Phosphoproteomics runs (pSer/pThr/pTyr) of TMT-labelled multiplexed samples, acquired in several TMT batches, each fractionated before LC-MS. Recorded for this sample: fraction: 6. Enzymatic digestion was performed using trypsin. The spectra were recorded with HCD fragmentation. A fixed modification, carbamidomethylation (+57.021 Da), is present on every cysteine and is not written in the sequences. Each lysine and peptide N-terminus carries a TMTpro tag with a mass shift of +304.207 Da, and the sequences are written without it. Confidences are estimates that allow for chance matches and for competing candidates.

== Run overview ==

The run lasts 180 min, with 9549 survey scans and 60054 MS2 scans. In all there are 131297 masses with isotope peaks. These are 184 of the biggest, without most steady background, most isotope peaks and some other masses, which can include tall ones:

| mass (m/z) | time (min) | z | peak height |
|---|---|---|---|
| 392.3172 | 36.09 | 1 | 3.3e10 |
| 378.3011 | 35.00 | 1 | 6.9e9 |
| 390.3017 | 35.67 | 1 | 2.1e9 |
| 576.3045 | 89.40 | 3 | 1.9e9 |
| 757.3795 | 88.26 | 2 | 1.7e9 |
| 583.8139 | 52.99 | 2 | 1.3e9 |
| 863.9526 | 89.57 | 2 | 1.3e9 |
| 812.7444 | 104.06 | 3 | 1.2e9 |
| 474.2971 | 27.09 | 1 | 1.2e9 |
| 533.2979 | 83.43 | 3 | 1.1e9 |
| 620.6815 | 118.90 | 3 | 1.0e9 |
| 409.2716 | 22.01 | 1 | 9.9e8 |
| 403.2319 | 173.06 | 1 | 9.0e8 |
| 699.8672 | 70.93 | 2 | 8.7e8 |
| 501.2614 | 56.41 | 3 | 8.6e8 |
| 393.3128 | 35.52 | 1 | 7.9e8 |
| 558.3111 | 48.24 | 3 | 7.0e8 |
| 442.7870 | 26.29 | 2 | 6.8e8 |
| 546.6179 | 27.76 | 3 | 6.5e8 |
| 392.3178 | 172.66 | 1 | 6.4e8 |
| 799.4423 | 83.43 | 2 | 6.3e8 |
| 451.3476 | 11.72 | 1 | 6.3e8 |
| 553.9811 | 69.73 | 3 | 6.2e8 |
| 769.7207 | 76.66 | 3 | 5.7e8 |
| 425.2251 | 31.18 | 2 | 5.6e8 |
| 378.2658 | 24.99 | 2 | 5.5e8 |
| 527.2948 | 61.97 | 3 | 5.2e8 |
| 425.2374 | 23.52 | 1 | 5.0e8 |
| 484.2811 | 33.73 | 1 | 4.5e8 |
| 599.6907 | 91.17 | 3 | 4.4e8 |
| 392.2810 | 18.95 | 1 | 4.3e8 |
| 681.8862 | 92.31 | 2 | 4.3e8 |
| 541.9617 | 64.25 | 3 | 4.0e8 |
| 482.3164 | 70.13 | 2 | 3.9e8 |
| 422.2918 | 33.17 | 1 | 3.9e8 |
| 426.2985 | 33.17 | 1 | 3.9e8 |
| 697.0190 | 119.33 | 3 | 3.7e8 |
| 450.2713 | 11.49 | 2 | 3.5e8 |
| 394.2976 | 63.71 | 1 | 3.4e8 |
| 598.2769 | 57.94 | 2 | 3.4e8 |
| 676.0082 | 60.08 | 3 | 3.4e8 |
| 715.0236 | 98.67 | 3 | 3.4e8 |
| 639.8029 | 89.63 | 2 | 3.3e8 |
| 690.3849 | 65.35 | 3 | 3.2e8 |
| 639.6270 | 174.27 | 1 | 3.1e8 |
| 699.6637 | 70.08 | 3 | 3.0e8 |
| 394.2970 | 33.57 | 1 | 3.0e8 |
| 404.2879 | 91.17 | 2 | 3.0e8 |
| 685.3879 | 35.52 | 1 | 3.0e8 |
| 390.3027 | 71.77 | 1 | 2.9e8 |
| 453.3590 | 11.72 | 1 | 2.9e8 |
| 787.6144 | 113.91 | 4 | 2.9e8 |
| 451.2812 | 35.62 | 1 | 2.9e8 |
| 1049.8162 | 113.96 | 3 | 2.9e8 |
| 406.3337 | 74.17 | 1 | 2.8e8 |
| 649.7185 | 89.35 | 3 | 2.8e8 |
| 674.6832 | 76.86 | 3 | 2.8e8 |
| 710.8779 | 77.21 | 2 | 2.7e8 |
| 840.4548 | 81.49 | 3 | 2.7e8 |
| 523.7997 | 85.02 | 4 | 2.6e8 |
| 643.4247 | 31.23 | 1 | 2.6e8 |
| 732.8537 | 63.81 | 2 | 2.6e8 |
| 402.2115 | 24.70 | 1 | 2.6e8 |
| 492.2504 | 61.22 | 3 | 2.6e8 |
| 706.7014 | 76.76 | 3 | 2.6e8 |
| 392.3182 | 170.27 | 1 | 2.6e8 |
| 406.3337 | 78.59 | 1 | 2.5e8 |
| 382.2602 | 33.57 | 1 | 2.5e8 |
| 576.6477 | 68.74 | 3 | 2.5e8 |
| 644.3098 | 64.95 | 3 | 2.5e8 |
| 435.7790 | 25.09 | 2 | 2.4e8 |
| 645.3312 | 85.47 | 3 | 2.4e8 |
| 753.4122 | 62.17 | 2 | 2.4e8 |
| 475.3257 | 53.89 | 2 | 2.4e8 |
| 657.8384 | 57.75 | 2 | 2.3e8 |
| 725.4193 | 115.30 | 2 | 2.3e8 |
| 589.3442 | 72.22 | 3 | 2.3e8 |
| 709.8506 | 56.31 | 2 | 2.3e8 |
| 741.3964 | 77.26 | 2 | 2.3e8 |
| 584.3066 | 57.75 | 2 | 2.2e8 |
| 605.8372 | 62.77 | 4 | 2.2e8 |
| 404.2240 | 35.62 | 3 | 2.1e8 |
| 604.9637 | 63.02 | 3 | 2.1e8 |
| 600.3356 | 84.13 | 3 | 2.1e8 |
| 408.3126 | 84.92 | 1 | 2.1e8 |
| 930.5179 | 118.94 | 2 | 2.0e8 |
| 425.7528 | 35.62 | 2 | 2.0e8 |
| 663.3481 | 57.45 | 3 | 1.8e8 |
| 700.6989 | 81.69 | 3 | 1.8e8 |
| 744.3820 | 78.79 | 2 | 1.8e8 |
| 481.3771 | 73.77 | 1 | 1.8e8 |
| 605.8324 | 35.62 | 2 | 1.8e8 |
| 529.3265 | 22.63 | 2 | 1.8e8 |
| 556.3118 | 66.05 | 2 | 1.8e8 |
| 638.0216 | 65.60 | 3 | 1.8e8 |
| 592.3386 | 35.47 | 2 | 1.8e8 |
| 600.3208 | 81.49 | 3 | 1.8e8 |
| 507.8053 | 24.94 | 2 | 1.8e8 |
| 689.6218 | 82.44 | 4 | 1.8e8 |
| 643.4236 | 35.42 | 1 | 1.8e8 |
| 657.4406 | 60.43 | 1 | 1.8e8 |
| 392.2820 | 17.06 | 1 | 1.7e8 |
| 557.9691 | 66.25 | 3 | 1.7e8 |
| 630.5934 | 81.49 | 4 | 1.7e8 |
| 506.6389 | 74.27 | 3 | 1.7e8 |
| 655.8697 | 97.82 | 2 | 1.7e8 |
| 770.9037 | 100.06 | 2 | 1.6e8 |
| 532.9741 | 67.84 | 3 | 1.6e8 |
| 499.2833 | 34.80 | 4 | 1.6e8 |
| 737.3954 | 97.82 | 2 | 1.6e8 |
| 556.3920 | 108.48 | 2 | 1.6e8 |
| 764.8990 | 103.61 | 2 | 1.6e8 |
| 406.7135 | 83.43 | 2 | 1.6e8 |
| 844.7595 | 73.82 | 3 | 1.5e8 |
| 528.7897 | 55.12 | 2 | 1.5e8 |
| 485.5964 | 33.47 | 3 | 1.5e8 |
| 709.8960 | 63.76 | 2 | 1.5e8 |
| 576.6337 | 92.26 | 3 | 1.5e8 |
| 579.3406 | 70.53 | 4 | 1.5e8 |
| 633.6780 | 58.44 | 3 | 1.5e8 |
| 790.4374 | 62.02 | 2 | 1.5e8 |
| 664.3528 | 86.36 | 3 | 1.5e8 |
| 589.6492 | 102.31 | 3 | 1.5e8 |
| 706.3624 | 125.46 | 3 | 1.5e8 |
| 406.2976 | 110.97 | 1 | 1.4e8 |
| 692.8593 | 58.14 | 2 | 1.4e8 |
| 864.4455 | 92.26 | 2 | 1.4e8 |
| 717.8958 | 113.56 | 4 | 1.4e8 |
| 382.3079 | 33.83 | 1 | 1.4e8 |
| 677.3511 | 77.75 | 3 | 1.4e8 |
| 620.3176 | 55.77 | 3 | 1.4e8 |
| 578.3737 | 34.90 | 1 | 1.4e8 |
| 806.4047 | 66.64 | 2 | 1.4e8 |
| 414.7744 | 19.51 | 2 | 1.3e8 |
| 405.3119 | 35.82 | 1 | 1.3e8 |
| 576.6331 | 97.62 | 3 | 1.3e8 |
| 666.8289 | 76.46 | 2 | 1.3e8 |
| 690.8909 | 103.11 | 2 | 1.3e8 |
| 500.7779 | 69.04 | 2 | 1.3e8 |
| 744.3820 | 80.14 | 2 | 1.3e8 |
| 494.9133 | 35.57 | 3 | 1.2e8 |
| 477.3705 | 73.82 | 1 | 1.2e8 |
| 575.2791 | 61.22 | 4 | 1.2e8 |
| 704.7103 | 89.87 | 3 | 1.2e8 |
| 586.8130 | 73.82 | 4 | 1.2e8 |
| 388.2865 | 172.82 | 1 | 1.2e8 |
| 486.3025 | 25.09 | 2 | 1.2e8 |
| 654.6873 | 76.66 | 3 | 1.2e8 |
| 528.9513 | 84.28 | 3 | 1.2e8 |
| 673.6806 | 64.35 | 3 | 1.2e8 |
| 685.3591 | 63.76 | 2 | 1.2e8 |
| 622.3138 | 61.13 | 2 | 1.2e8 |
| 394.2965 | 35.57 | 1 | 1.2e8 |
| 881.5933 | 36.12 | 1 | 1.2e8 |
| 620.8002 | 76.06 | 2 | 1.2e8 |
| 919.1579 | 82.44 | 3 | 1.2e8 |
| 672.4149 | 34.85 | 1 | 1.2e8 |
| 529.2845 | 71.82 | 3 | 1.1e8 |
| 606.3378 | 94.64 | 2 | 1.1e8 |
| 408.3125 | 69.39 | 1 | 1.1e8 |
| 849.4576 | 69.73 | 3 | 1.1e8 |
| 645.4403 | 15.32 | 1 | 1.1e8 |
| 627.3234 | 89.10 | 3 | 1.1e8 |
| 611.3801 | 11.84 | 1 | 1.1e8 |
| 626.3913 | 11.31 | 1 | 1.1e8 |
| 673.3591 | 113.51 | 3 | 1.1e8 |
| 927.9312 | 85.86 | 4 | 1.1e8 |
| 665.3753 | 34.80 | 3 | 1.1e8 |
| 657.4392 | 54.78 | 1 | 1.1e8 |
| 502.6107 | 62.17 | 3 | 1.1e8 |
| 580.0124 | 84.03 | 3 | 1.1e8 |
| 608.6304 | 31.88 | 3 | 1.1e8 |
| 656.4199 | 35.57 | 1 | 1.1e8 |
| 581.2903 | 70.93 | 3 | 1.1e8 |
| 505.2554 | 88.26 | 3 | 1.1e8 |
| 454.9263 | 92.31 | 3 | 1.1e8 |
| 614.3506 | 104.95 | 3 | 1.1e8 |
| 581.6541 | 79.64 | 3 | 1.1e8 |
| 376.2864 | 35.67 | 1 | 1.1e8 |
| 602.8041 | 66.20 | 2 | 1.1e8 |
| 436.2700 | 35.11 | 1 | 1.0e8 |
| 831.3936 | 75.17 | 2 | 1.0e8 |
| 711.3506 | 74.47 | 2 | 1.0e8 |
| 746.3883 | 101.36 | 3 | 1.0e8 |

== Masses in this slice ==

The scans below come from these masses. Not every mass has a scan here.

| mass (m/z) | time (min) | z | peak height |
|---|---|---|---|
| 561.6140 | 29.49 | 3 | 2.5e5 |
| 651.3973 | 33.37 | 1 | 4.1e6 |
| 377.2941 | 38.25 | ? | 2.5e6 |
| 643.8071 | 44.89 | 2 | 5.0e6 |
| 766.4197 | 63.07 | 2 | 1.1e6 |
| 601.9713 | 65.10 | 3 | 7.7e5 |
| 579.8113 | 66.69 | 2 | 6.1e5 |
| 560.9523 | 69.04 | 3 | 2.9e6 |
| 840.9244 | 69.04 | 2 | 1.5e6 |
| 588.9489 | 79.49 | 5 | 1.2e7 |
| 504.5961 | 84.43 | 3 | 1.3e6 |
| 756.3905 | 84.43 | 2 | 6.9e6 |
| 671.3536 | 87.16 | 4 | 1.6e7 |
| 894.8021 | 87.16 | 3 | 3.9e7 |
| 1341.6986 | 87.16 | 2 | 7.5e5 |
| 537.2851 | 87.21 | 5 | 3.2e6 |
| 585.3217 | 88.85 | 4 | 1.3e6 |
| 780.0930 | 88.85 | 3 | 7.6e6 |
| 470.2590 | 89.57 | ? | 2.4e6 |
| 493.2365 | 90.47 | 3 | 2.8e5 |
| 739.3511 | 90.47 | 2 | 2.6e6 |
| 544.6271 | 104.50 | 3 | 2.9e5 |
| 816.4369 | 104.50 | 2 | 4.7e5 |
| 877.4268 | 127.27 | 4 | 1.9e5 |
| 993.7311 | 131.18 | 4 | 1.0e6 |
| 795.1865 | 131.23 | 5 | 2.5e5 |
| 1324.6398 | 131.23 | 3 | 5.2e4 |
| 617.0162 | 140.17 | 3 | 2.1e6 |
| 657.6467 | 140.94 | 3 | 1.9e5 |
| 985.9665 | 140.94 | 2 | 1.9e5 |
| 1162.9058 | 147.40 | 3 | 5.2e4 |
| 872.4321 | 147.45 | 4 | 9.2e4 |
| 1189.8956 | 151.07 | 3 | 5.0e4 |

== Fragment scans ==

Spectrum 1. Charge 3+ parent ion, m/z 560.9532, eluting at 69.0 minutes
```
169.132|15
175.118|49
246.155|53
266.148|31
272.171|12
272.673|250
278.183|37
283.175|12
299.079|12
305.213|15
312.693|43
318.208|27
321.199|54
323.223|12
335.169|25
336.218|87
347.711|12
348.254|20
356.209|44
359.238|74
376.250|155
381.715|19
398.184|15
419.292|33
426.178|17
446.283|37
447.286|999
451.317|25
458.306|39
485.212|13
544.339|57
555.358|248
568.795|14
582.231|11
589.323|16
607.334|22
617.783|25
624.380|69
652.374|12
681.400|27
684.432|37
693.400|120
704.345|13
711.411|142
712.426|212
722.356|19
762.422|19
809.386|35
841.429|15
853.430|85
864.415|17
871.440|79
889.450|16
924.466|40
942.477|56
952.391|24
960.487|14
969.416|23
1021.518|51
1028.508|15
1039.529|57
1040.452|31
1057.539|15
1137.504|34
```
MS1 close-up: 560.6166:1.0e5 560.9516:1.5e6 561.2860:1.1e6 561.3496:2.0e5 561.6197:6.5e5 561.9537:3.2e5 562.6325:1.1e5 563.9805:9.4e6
Leading candidate: AAPPACSS[Phospho]PVLAR
Estimated probability: 0.99
Peak assignments: 175.118 y1, 246.155 y2, 266.148 internal APP, 278.183 y5++, 305.213 cleaved tag, 312.693 y6-H3PO4++, 348.254 a1, 356.209 y7-H3PO4++, 359.238 y3, 376.250 b1, 419.292 a2, 426.178 internal PPAC, 447.286 b2, 458.306 y4, 485.212 y8++, 544.339 b3, 555.358 y5, 568.795 y11-H3PO4++, 617.783 y11++, 624.380 y6-H3PO4, 684.432 a5, 704.345 y6-H2O, 711.411 y7-H3PO4, 712.426 b5, 722.356 y6, 809.386 y7, 871.440 y8-H3PO4, 942.477 y9-H3PO4, 952.391 y8-NH3, 969.416 y8, 1028.508 b8-H3PO4, 1039.529 y10-H3PO4, 1040.452 y9, 1137.504 y10

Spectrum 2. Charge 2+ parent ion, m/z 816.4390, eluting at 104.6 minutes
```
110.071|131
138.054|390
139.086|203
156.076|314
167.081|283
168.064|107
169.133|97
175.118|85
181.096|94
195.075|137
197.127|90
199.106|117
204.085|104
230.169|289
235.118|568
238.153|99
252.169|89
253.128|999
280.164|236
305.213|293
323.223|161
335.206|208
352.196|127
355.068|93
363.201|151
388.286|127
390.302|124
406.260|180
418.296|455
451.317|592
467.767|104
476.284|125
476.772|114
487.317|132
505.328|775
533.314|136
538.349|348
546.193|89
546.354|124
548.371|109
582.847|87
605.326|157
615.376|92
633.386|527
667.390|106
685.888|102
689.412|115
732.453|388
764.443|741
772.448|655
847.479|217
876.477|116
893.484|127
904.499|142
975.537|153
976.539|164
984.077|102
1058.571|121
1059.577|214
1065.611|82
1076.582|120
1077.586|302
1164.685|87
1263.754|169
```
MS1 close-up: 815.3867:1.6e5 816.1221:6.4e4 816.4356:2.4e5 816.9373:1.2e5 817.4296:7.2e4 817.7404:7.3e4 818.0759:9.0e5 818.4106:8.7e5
Leading candidate: TVPST[Phospho]PTLVVPH
Estimated probability: 0.90
Next best: TVPSTPT[Phospho]LVVPH (prob. 0.10)
Peak assignments (top candidate): 110.071 Imm-H, 156.076 y1, 235.118 y2-H2O, 253.128 y2, 305.213 cleaved tag, 352.196 y3, 406.260 b1, 487.317 b2-H2O, 505.328 b2, 689.412 b4, 772.448 b5-H3PO4

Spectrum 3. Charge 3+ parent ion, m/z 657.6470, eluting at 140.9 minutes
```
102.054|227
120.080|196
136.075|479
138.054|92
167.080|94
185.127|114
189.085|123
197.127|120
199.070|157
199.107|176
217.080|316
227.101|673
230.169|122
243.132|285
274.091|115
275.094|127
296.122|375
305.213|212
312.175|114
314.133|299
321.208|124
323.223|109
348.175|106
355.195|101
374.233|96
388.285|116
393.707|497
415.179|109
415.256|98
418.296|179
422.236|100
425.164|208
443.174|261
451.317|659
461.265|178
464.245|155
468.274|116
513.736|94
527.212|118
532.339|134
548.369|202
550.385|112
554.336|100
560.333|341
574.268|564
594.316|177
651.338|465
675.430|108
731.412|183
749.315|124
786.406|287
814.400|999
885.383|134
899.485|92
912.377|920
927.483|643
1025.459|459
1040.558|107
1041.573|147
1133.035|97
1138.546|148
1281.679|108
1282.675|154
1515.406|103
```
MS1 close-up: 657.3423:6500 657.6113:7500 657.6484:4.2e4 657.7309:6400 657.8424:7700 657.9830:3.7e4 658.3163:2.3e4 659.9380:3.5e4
Leading candidate: YGS[Phospho]GYLLASTPESEL
Estimated probability: 0.98
Peak assignments: 102.054 Imm-E, 136.075 Imm-Y, 243.132 y2-H2O, 296.122 internal PES-H2O, 305.213 cleaved tag, 314.133 internal PES, 348.175 y3, 415.179 internal STPE, 443.174 internal PESE, 468.274 b1, 574.268 y5, 594.316 b3-H3PO4, 651.338 b4-H3PO4, 749.315 b4, 814.400 b5-H3PO4, 912.377 b5, 927.483 b6-H3PO4, 1025.459 b6, 1040.558 b7-H3PO4, 1138.546 b7

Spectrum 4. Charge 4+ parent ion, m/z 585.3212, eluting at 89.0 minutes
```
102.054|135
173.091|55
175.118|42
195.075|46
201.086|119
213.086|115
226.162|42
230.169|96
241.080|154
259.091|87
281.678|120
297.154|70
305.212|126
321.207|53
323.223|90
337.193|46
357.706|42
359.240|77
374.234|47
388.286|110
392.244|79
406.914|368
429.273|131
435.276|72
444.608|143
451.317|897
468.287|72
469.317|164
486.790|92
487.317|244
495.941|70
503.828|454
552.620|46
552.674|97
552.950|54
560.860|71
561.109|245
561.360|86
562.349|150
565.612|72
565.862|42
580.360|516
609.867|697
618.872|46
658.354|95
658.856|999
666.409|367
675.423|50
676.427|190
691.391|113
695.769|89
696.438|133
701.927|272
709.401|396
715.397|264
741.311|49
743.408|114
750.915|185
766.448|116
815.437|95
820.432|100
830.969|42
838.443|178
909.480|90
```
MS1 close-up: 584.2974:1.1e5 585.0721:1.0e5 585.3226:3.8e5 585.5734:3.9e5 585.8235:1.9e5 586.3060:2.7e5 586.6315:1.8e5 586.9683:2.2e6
Leading candidate: SLKS[Phospho]PDLAEEEK
Estimated probability: 0.98
Peak assignments: 102.054 Imm-E, 173.091 internal AE-CO, 201.086 internal AE, 213.086 internal PD, 226.162 y1++, 241.080 internal EE-H2O, 259.091 internal EE, 281.678 y2-H2O++, 305.212 cleaved tag, 392.244 b1, 451.317 y1, 469.317 b3++, 487.317 b2-H2O, 503.828 b4-H3PO4++, 562.349 y2-H2O, 580.360 y2, 609.867 b6-H3PO4++, 658.856 b6++, 666.409 b7-H3PO4++, 691.391 y3-H2O, 701.927 b8-H3PO4++, 709.401 y3, 715.397 b7++, 750.915 b8++, 766.448 b9-H3PO4++, 815.437 b9++, 820.432 y4-H2O, 830.969 b10-H3PO4++, 838.443 y4, 909.480 y5

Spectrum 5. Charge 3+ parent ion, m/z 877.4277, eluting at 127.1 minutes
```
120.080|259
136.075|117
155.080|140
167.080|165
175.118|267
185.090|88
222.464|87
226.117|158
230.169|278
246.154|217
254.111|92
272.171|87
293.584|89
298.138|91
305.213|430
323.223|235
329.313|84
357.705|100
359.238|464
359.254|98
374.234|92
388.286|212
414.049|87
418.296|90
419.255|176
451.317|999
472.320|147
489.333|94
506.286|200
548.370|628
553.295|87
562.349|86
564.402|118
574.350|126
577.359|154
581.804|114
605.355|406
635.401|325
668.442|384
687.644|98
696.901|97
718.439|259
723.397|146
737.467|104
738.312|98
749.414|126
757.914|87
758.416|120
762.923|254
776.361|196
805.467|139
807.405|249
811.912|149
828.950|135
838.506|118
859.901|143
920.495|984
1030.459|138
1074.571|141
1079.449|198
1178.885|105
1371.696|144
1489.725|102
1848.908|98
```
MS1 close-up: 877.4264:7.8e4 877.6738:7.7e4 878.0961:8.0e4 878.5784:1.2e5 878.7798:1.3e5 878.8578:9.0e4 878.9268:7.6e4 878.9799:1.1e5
Leading candidate: NSVLSDPGLDS[Phospho]PQTS[Phospho]PVILAR
Estimated probability: 0.95
Peak assignments: 175.118 y1, 246.154 y2, 305.213 cleaved tag, 359.238 y3, 419.255 b1, 472.320 y4, 506.286 b2, 577.359 a3, 605.355 b3, 668.442 y6, 718.439 b4, 737.467 y7-H3PO4, 805.467 b5, 838.506 y8-H3PO4, 920.495 b6, 1074.571 b8, 1371.696 b11-H3PO4

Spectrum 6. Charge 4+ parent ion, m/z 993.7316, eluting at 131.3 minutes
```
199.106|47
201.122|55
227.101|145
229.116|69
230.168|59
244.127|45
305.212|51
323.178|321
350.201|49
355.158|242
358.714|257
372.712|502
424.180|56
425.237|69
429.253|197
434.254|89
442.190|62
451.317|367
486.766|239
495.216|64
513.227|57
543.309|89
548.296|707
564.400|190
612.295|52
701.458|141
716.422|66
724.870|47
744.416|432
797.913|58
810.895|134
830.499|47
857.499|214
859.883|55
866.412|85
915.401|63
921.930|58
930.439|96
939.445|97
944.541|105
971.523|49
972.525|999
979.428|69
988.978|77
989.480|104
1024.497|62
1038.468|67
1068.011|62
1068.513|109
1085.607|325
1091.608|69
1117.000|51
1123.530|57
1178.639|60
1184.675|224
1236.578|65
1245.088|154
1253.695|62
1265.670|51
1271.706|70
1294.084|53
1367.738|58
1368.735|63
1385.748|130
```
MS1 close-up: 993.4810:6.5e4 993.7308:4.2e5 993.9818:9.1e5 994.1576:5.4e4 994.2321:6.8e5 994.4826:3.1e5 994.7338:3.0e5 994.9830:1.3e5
Leading candidate: ENPVLDIVSNPEQSAVEQGDS[Phospho]NSSFNEHLK
Estimated probability: 0.90
Next best: ENPVLDIVSNPEQSAVEQGDSNS[Phospho]SFNEHLK (prob. 0.05)
Peak assignments (top candidate): 199.106 internal PE-CO, 201.122 internal LD-CO, 227.101 internal PE, 229.116 internal LD, 305.212 cleaved tag, 355.158 internal PEQ, 425.237 internal PVLD, 434.254 b1, 442.190 internal PEQS, 451.317 y1, 513.227 internal PEQSA, 548.296 b2, 564.400 y2, 612.295 internal PEQSAV, 701.458 y3, 716.422 a4, 724.870 y10-H3PO4++, 744.416 b4, 810.895 y12-H3PO4++, 830.499 y4, 857.499 b5, 859.883 y12++, 915.401 y13-NH3++, 939.445 y14-H3PO4++, 944.541 y5, 972.525 b6, 979.428 y14-H2O++, 988.978 y15-H3PO4++, 989.480 parent-NH3++++, 1024.497 y16-H3PO4++, 1068.011 y17-H3PO4++, 1068.513 y17-H3PO4++ iso1, 1085.607 b7, 1091.608 y6, 1117.000 y17++, 1178.639 y7, 1184.675 b8, 1245.088 y20-H3PO4++, 1253.695 b9-H2O, 1265.670 y8, 1271.706 b9, 1294.084 y20++, 1367.738 b10-H2O, 1368.735 b10-NH3, 1385.748 b10

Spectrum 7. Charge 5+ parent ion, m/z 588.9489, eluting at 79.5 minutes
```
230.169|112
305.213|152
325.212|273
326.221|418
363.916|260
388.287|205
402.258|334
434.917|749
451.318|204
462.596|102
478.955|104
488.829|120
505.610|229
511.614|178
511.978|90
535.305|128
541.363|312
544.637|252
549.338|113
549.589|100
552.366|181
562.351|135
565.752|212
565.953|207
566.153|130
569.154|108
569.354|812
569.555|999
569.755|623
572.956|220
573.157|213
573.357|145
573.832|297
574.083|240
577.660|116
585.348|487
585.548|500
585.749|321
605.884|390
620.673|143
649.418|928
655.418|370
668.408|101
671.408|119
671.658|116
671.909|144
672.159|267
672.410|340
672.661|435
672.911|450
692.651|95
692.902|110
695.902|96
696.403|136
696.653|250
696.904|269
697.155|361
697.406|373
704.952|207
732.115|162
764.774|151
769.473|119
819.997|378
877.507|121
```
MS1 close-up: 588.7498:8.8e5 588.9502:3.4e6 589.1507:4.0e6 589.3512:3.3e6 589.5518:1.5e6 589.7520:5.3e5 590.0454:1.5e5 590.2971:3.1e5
Leading candidate: unidentified

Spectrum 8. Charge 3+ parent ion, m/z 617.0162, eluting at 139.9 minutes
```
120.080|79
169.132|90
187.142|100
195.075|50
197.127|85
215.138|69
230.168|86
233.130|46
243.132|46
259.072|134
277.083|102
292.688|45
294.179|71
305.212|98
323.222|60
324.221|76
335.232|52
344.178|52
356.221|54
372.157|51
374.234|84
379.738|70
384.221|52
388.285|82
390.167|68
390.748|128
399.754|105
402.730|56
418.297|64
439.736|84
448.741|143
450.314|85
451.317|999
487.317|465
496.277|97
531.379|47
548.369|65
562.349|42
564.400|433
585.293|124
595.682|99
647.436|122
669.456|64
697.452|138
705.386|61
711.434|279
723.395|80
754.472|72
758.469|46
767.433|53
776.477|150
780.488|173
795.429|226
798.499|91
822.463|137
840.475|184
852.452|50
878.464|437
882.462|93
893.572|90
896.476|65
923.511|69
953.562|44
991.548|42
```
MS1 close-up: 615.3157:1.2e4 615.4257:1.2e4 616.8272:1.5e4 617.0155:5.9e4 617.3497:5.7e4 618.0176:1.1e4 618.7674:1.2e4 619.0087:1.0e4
Leading candidate: S[Phospho]LPITIEM[Oxidation]LK
Estimated probability: 0.98
Peak assignments: 187.142 internal IT-CO, 197.127 internal IT-H2O, 215.138 internal IT, 243.132 internal IE, 259.072 internal EM[Oxidation]-H2O, 277.083 internal EM[Oxidation], 305.212 cleaved tag, 324.221 y3-CH4SO++, 344.178 internal TIE, 356.221 y3++, 372.157 internal IEM[Oxidation]-H2O, 390.167 internal IEM[Oxidation], 451.317 y1, 487.317 b2-H3PO4, 564.400 y2, 585.293 b2, 595.682 parent-CH4SO+++, 647.436 y3-CH4SO, 697.452 b4-H3PO4, 711.434 y3, 767.433 a4, 776.477 y4-CH4SO, 795.429 b4, 798.499 b5-H3PO4, 822.463 y4-H2O, 840.475 y4, 878.464 b5-H2O, 896.476 b5, 953.562 y5, 991.548 b6-H2O

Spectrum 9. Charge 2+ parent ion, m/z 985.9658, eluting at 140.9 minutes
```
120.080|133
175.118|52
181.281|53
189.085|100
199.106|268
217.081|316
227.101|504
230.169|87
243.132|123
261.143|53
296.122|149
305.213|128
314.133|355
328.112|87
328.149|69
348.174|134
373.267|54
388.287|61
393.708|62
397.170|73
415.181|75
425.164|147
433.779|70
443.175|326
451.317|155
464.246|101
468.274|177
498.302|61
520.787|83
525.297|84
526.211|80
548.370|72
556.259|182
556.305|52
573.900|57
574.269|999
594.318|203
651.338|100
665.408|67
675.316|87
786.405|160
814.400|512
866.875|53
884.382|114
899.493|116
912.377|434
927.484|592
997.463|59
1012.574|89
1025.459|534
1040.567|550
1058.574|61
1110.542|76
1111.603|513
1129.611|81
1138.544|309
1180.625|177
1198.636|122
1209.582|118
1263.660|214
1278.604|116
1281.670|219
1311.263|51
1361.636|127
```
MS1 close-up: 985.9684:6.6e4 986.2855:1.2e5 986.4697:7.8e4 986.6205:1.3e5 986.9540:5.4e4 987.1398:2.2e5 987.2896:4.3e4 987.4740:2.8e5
The same neutral mass as scan 3, in a different charge state and at about the same time. Shared peaks include scan 3's b1, b5, b6, b7, y3 and y5.
Leading candidate: YGS[Phospho]GYLLASTPESEL
Estimated probability: 0.99
Peak assignments: 189.085 internal ST, 199.106 internal TP, 217.081 internal ES, 227.101 internal PE, 243.132 y2-H2O, 261.143 y2, 296.122 internal PES-H2O, 305.213 cleaved tag, 314.133 internal PES, 328.149 internal TPE, 348.174 y3, 415.181 internal STPE, 443.175 internal PESE, 468.274 b1, 525.297 b2, 556.259 y5-H2O, 574.269 y5, 594.318 b3-H3PO4, 651.338 b4-H3PO4, 675.316 y6, 814.400 b5-H3PO4, 884.382 a5, 912.377 b5, 927.484 b6-H3PO4, 997.463 a6, 1025.459 b6, 1040.567 b7-H3PO4, 1110.542 a7, 1111.603 b8-H3PO4, 1138.544 b7, 1198.636 b9-H3PO4, 1209.582 b8, 1278.604 b9-H2O

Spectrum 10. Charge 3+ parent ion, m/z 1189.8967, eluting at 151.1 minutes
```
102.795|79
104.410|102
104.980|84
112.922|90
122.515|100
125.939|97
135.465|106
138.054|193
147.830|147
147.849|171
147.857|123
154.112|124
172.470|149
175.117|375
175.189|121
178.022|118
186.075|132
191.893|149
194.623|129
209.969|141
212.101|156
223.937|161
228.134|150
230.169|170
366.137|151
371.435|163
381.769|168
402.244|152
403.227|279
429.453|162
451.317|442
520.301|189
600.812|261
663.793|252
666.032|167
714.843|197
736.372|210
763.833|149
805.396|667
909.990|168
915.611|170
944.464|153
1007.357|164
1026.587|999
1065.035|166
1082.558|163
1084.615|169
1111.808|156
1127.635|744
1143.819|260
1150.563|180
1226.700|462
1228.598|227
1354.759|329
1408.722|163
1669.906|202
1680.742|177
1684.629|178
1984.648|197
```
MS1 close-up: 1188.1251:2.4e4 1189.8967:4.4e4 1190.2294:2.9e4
Leading candidate: GSASES[Phospho]PSAS[Phospho]VAEATTTDVQVTPTALLQLDR as its M+1 isotope
Estimated probability: 0.45
Next best: GSASES[Phospho]PS[Phospho]ASVAEATTTDVQVTPTALLQLDR as its M+1 isotope (prob. 0.40)
Peak assignments (top candidate): 175.117 y1, 403.227 y3, 520.301 b3, 736.372 b5, 805.396 b6-H3PO4, 1026.587 y9, 1127.635 y10, 1226.700 y11, 1354.759 y12, 1669.906 y15

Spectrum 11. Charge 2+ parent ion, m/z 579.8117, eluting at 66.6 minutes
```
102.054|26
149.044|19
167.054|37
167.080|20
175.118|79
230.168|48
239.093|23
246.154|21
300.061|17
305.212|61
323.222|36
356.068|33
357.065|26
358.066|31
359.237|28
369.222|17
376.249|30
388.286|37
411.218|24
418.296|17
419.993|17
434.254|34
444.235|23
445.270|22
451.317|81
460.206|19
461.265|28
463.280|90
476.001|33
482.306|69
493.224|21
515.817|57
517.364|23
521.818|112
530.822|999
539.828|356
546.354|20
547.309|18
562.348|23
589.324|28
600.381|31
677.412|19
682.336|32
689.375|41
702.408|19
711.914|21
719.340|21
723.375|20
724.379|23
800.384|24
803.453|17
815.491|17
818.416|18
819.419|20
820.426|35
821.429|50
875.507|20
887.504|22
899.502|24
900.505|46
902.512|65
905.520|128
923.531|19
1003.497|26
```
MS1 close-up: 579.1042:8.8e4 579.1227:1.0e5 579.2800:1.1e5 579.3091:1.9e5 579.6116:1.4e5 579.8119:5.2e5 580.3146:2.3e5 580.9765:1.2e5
Leading candidate: S[Phospho]SQLLAR
Estimated probability: 0.35
Next best: SS[Phospho]QLLAR (prob. 0.20); SS[Phospho]QILAR (prob. 0.20)
Peak assignments (top candidate): 175.118 y1, 246.154 y2, 305.212 cleaved tag, 359.237 y3, 461.265 b2-H3PO4, 530.822 parent-H3PO4++, 589.324 b3-H3PO4, 600.381 y5, 702.408 b4-H3PO4, 800.384 b4, 815.491 b5-H3PO4

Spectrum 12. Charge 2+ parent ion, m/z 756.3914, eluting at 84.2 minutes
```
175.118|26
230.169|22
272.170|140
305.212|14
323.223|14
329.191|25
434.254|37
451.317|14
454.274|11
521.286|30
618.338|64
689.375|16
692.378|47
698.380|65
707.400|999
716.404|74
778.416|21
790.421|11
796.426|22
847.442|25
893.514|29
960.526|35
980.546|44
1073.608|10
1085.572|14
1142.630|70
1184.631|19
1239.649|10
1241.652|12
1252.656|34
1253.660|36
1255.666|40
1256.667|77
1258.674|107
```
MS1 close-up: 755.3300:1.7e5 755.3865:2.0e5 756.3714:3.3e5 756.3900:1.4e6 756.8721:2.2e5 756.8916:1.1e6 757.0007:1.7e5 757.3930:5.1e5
Leading candidate: ESPATGILS[Phospho]PR
Estimated probability: 0.99
Peak assignments: 175.118 y1, 272.170 y2, 305.212 cleaved tag, 434.254 b1, 454.274 y4-H3PO4, 521.286 b2, 618.338 b3, 689.375 b4, 707.400 parent-H3PO4++, 790.421 b5, 847.442 b6, 893.514 y9-H3PO4, 960.526 b7, 980.546 y10-H3PO4, 1073.608 b8, 1142.630 b9-H3PO4

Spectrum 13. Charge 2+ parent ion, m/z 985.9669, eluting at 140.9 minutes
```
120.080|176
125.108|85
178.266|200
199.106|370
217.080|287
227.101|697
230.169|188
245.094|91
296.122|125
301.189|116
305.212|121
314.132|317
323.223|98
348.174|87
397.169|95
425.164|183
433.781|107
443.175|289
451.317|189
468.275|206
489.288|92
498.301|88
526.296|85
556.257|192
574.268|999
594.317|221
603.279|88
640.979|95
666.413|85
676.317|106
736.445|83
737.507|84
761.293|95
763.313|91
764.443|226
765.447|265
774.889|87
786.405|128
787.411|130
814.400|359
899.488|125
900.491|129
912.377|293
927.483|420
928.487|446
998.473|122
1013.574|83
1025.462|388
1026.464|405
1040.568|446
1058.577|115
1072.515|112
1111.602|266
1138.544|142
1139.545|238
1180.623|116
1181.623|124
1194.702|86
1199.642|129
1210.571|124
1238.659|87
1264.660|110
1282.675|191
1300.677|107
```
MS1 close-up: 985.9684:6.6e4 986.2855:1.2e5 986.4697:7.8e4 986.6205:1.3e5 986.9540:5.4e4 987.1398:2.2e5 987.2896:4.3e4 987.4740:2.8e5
Same neutral mass as scan 3, in a different charge state and at about the same time. Recurring here: that scan's b1, b5, b6, b7, y3 and y5.
Leading candidate: YGS[Phospho]GYLLASTPESEL
Estimated probability: 0.98
Peak assignments: 296.122 internal PES-H2O, 305.212 cleaved tag, 314.132 internal PES, 348.174 y3, 443.175 internal PESE, 468.275 b1, 556.257 y5-H2O, 574.268 y5, 594.317 b3-H3PO4, 814.400 b5-H3PO4, 912.377 b5, 927.483 b6-H3PO4, 928.487 b6-H3PO4 iso1, 1025.462 b6, 1026.464 b6 iso1, 1040.568 b7-H3PO4, 1111.602 b8-H3PO4, 1138.544 b7

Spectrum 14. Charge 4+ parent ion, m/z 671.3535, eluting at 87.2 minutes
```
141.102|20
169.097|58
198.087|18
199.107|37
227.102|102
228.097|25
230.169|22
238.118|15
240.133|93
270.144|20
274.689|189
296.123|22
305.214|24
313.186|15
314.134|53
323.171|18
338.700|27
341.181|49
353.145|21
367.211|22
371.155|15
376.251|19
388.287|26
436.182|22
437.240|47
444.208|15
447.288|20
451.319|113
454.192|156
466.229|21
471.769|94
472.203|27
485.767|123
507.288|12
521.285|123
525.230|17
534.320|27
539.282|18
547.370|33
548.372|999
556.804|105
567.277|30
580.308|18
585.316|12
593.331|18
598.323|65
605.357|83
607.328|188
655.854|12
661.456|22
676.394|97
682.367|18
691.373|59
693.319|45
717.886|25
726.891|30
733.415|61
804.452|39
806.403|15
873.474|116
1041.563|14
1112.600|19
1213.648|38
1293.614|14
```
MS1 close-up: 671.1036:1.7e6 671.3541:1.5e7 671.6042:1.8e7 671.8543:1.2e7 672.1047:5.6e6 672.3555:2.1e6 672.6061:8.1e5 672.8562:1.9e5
Leading candidate: AASAAGASPAATPAAPES[Phospho]GTIPK
Estimated probability: 0.90
Peak assignments: 141.102 internal PA-CO, 169.097 internal PA, 199.107 internal TP, 227.102 internal PE, 240.133 internal PAA, 270.144 internal ATP, 274.689 y2++, 305.214 cleaved tag, 341.181 internal PAAT, 376.251 b1, 447.288 b2, 451.319 y1, 466.229 internal PAAPE, 534.320 b3, 548.372 y2, 605.357 b4, 661.456 y3, 676.394 b5, 733.415 b6, 804.452 b7, 873.474 b8-H2O, 1041.563 b10-H2O, 1112.600 b11-H2O, 1213.648 b12-H2O

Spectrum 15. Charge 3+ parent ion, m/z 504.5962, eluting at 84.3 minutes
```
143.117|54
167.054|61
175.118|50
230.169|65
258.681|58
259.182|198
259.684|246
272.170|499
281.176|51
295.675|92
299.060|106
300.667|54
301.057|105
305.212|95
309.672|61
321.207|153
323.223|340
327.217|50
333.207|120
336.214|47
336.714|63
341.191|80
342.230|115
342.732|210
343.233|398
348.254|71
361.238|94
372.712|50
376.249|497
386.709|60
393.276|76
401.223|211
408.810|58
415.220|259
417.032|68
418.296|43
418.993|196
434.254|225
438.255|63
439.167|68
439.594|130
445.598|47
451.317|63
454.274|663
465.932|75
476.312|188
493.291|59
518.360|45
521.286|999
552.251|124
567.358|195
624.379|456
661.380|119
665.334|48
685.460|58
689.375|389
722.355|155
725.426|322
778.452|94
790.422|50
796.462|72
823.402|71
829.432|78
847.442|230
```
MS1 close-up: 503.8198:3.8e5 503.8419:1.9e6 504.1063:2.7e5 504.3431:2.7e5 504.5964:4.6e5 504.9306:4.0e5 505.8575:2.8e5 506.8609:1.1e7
The same neutral mass as scan 12, in a different charge state and at about the same time. Recurring here: that scan's b1, b2, b4, b5, b6, y1 and y2.
Leading candidate: ESPATGILS[Phospho]PR
Estimated probability: 0.99
Peak assignments: 175.118 y1, 272.170 y2, 305.212 cleaved tag, 341.191 y3-H3PO4, 434.254 b1, 439.167 y3, 454.274 y4-H3PO4, 493.291 a2, 521.286 b2, 552.251 y4, 567.358 y5-H3PO4, 624.379 y6-H3PO4, 661.380 a4, 665.334 y5, 689.375 b4, 722.355 y6, 725.426 y7-H3PO4, 790.422 b5, 796.462 y8-H3PO4, 823.402 y7, 829.432 b6-H2O, 847.442 b6

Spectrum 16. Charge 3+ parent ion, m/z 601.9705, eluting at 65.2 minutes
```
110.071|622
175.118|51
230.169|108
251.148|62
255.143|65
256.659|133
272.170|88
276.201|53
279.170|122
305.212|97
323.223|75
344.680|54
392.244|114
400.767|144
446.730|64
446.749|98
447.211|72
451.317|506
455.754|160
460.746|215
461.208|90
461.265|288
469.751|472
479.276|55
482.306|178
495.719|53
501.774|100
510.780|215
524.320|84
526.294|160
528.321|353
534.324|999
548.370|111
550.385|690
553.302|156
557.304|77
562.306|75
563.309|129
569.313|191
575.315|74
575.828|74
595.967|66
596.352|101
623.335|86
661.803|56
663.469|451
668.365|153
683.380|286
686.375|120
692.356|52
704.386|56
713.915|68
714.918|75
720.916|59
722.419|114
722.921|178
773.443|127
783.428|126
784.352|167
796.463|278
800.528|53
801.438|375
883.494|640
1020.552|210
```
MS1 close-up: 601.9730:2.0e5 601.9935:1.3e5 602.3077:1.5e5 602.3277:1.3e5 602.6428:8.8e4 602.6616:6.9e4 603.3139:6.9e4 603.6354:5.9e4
Leading candidate: SS[Phospho]PQHSLSNPLPR
Estimated probability: 0.95
Peak assignments: 110.071 Imm-H, 175.118 y1, 255.143 y2-NH3, 272.170 y2, 305.212 cleaved tag, 392.244 b1, 461.208 b5++, 461.265 b2-H3PO4, 482.306 y4, 495.719 b6-H2O++, 501.774 y9-H2O++, 510.780 y9++, 569.313 parent-H3PO4+++, 595.967 parent-H2O+++, 596.352 y5, 623.335 y11++, 661.803 b9++, 683.380 y6, 686.375 b4-H3PO4, 784.352 b4, 796.463 y7, 883.494 y8, 1020.552 y9

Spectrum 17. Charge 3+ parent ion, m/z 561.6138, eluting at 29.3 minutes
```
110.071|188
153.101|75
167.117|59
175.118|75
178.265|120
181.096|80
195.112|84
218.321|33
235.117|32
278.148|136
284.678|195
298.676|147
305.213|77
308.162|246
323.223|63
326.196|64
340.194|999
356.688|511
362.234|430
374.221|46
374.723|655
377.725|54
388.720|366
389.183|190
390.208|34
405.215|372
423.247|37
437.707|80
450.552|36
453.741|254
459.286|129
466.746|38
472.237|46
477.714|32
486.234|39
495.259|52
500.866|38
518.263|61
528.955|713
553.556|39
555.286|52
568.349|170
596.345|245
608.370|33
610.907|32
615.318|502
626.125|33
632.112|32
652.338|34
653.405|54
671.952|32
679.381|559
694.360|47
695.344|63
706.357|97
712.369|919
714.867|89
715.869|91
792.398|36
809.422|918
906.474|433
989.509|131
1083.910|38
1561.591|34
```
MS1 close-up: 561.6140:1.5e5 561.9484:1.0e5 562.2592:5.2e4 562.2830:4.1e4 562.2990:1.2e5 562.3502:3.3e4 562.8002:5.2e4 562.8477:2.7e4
Leading candidate: GPHT[Phospho]PPPPGAAGSR
Estimated probability: 0.99
Peak assignments: 110.071 Imm-H, 167.117 internal PP-CO, 175.118 y1, 195.112 internal PP, 235.117 internal PH, 298.676 b3++, 305.213 cleaved tag, 308.162 y7++, 340.194 b4-H3PO4++, 356.688 y8++, 362.234 b1, 388.720 b5-H3PO4++, 389.183 b4++, 390.208 y4, 405.215 y9++, 437.707 b5++, 453.741 y10++, 459.286 b2, 486.234 b6++, 495.259 y11-H3PO4++, 518.263 y6, 528.955 parent-H3PO4+++, 568.349 a3, 596.345 b3, 615.318 y7, 679.381 b4-H3PO4, 694.360 y8-H2O, 695.344 y8-NH3, 712.369 y8, 792.398 y9-NH3, 809.422 y9, 906.474 y10, 989.509 y11-H3PO4

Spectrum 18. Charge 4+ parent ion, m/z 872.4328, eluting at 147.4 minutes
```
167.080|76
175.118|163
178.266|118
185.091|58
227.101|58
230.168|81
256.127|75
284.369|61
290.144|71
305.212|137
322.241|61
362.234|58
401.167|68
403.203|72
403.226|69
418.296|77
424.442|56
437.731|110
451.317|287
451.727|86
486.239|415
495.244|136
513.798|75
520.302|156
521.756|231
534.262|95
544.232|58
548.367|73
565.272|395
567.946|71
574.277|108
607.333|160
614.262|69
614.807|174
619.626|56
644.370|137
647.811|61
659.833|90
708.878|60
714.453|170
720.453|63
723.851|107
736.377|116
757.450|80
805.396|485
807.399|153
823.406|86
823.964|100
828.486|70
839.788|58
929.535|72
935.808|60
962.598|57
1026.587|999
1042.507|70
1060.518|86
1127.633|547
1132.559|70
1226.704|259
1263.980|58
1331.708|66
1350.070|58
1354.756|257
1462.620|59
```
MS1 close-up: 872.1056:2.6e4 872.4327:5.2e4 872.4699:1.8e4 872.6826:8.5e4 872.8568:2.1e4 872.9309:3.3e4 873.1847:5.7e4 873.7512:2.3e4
Leading candidate: GSASES[Phospho]PSASVAEATTTDVQVTPTALLQLDR
Estimated probability: 0.95
Peak assignments: 167.080 internal PS-H2O, 175.118 y1, 185.091 internal PS, 256.127 internal PSA, 290.144 y2, 305.212 cleaved tag, 362.234 b1, 403.226 y3, 513.798 y9++, 520.302 b3, 607.333 b4, 644.370 y5, 736.377 b5, 757.450 y6, 805.396 b6-H3PO4, 828.486 y7, 929.535 y8, 1026.587 y9, 1060.518 b9-H3PO4, 1127.633 y10, 1226.704 y11, 1354.756 y12

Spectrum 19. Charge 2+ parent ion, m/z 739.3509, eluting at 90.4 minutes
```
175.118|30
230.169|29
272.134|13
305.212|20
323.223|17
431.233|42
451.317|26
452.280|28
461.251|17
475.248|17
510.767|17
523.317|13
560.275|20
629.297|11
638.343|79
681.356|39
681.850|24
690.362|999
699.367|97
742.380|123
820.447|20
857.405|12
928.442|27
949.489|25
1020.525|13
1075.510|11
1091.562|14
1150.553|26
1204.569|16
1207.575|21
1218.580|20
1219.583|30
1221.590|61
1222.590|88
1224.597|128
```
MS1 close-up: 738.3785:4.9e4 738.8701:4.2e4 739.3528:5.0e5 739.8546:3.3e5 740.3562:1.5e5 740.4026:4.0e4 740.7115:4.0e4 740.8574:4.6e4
Leading candidate: FADLS[Phospho]EAANR
Estimated probability: 0.99
Peak assignments: 175.118 y1, 272.134 y2-NH3, 305.212 cleaved tag, 431.233 y4, 452.280 b1, 523.317 b2, 560.275 y5, 629.297 y6-H3PO4, 638.343 b3, 690.362 parent-H3PO4++, 742.380 y7-H3PO4, 820.447 b5-H3PO4, 857.405 y8-H3PO4, 928.442 y9-H3PO4, 949.489 b6-H3PO4, 1020.525 b7-H3PO4, 1091.562 b8-H3PO4

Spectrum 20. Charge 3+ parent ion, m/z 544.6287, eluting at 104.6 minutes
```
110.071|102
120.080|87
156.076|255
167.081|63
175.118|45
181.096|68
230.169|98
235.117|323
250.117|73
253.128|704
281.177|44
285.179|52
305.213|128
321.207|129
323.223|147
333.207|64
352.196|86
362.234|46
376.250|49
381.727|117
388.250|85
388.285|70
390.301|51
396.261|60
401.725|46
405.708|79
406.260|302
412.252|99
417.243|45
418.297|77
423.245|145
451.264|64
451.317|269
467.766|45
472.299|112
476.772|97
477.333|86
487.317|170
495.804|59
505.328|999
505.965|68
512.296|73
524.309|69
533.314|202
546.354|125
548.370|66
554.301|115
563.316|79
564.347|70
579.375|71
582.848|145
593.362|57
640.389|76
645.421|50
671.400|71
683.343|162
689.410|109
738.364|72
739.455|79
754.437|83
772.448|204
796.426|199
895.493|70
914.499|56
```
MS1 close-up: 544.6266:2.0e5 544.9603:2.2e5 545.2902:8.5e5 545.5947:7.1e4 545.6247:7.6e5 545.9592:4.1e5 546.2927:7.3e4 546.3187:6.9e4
Same neutral mass as scan 2, in a different charge state and at about the same time. Shared peaks include that scan's b1, b2, b4, y1, y2 and y3.
Leading candidate: TVPST[Phospho]PTLVVPH
Estimated probability: 0.95
Peak assignments: 110.071 Imm-H, 156.076 y1, 235.117 y2-H2O, 253.128 y2, 305.213 cleaved tag, 352.196 y3, 381.727 y7++, 406.260 b1, 423.245 y8-H3PO4++, 451.264 y4, 477.333 a2, 487.317 b2-H2O, 505.328 b2, 564.347 y5, 671.400 b4-H2O, 689.410 b4, 772.448 b5-H3PO4

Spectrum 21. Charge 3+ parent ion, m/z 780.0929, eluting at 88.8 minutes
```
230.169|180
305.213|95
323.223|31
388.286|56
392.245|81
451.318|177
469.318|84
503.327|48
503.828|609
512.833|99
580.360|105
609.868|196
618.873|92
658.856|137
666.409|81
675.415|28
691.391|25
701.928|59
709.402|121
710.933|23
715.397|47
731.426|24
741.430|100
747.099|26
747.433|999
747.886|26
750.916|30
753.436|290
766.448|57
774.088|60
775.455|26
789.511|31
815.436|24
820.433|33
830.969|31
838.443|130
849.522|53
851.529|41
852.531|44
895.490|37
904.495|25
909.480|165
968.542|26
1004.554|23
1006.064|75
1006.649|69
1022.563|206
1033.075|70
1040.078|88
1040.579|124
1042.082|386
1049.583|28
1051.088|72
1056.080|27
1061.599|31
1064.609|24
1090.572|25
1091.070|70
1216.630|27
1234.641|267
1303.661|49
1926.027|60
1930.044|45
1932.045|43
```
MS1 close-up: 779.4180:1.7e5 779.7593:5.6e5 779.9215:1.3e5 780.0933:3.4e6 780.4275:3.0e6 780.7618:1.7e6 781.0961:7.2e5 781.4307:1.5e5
Same neutral mass as scan 4, at another charge and at about the same time. The peaks in common include scan 4's b7++, b8++, b9++, y1, y2, y3, y4 and y5.
Leading candidate: SLKS[Phospho]PDLAEEEK
Estimated probability: 0.99
Peak assignments: 305.213 cleaved tag, 392.245 b1, 451.318 y1, 469.318 b3++, 503.828 b4-H3PO4++, 580.360 y2, 609.868 b6-H3PO4++, 658.856 b6++, 666.409 b7-H3PO4++, 691.391 y3-H2O, 701.928 b8-H3PO4++, 709.402 y3, 715.397 b7++, 747.433 parent-H3PO4+++, 750.916 b8++, 766.448 b9-H3PO4++, 774.088 parent-H2O+++, 815.436 b9++, 820.433 y4-H2O, 830.969 b10-H3PO4++, 838.443 y4, 895.490 b11-H3PO4++, 909.480 y5, 1004.554 y6-H2O, 1006.649 b4-H3PO4, 1022.563 y6, 1216.630 y8-H2O, 1234.641 y8, 1303.661 y9-H3PO4

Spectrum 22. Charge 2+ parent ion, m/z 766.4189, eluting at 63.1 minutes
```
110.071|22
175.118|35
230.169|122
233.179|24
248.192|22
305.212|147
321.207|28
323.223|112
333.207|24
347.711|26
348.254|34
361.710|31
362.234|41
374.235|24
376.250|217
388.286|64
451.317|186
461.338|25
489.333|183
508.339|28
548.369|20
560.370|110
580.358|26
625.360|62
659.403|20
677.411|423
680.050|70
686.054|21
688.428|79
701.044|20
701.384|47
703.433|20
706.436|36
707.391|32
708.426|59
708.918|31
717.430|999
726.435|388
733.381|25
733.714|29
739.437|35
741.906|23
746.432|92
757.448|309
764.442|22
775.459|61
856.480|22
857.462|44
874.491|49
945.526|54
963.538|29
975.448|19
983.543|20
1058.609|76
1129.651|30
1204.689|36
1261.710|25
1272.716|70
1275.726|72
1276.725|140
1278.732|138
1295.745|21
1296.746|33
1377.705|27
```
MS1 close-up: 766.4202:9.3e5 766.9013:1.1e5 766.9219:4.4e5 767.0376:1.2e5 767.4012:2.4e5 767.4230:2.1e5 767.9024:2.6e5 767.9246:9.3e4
Leading candidate: AIAQS[Phospho]PEK
Estimated probability: 0.99
Peak assignments: 305.212 cleaved tag, 348.254 a1, 376.250 b1, 451.317 y1, 461.338 a2, 489.333 b2, 560.370 b3, 580.358 y2, 659.403 y3-H2O, 677.411 y3, 688.428 b4, 717.430 parent-H3PO4++, 746.432 y4-H3PO4, 757.448 b5-H3PO4, 874.491 y5-H3PO4, 945.526 y6-H3PO4, 983.543 b7-H3PO4, 1058.609 y7-H3PO4

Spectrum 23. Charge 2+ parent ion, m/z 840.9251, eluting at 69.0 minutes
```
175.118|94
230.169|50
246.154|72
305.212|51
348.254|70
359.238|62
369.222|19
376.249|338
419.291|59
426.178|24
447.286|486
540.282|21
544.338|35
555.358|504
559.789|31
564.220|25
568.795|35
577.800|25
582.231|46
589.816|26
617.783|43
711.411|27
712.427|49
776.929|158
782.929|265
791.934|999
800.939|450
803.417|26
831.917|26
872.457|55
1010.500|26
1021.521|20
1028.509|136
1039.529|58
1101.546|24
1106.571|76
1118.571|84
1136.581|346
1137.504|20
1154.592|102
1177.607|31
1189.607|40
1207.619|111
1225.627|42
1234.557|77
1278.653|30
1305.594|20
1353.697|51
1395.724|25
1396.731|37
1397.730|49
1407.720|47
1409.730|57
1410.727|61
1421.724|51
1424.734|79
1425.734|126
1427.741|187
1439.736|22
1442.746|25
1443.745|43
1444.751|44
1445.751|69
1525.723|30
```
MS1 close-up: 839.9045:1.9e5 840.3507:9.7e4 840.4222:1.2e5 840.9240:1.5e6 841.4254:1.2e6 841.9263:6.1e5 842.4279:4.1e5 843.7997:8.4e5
Same neutral mass as scan 1, at another charge and at about the same time. The peaks in common include scan 1's b3, b5, y1, y2, y3, y5, y10 and y11++.
Leading candidate: AAPPACSS[Phospho]PVLAR
Estimated probability: 0.90
Next best: AAPPACS[Phospho]SPVLAR (prob. 0.10)
Peak assignments (top candidate): 175.118 y1, 246.154 y2, 305.212 cleaved tag, 348.254 a1, 359.238 y3, 376.249 b1, 419.291 a2, 426.178 internal PPAC, 447.286 b2, 544.338 b3, 555.358 y5, 568.795 y11-H3PO4++, 617.783 y11++, 711.411 y7-H3PO4, 712.427 b5, 791.934 parent-H3PO4++, 831.917 parent-H2O++, 872.457 b6, 1028.509 b8-H3PO4, 1039.529 y10-H3PO4, 1136.581 y11-H3PO4, 1137.504 y10, 1207.619 y12-H3PO4, 1234.557 y11, 1305.594 y12

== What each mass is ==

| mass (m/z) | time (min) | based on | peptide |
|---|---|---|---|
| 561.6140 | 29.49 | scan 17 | GPHT[Phospho]PPPPGAAGSR |
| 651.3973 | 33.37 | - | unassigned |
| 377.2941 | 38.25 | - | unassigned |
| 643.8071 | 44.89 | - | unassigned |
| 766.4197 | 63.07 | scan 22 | AIAQS[Phospho]PEK |
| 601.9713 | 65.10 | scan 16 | SS[Phospho]PQHSLSNPLPR |
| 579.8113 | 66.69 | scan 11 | S[Phospho]SQLLAR (only a guess) |
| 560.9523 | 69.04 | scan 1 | AAPPACSS[Phospho]PVLAR |
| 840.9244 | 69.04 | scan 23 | AAPPACSS[Phospho]PVLAR (site uncertain) |
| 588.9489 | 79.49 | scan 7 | unassigned |
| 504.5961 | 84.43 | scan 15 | ESPATGILS[Phospho]PR |
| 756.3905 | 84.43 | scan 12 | ESPATGILS[Phospho]PR |
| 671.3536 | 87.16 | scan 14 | AASAAGASPAATPAAPES[Phospho]GTIPK |
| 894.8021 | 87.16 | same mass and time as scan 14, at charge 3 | AASAAGASPAATPAAPES[Phospho]GTIPK |
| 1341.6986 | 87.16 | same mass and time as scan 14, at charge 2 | AASAAGASPAATPAAPES[Phospho]GTIPK |
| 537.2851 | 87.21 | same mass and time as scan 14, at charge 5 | AASAAGASPAATPAAPES[Phospho]GTIPK |
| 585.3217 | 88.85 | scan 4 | SLKS[Phospho]PDLAEEEK |
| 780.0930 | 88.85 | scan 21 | SLKS[Phospho]PDLAEEEK |
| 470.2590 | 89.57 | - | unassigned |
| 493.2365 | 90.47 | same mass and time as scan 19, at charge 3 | FADLS[Phospho]EAANR |
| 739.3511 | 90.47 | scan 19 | FADLS[Phospho]EAANR |
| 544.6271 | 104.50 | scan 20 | TVPST[Phospho]PTLVVPH |
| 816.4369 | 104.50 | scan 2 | TVPST[Phospho]PTLVVPH (site uncertain) |
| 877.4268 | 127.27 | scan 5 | NSVLSDPGLDS[Phospho]PQTS[Phospho]PVILAR |
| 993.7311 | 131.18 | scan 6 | ENPVLDIVSNPEQSAVEQGDS[Phospho]NSSFNEHLK (site uncertain) |
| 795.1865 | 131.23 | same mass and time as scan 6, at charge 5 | ENPVLDIVSNPEQSAVEQGDS[Phospho]NSSFNEHLK (site uncertain) |
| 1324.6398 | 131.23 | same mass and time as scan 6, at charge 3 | ENPVLDIVSNPEQSAVEQGDS[Phospho]NSSFNEHLK (site uncertain) |
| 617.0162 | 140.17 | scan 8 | S[Phospho]LPITIEM[Oxidation]LK |
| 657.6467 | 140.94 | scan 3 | YGS[Phospho]GYLLASTPESEL |
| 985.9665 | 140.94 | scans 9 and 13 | YGS[Phospho]GYLLASTPESEL |
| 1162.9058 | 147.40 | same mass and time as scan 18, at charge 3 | GSASES[Phospho]PSASVAEATTTDVQVTPTALLQLDR |
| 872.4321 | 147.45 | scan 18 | GSASES[Phospho]PSASVAEATTTDVQVTPTALLQLDR |
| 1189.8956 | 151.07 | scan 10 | GSASES[Phospho]PSAS[Phospho]VAEATTTDVQVTPTALLQLDR as its M+1 isotope (site uncertain) |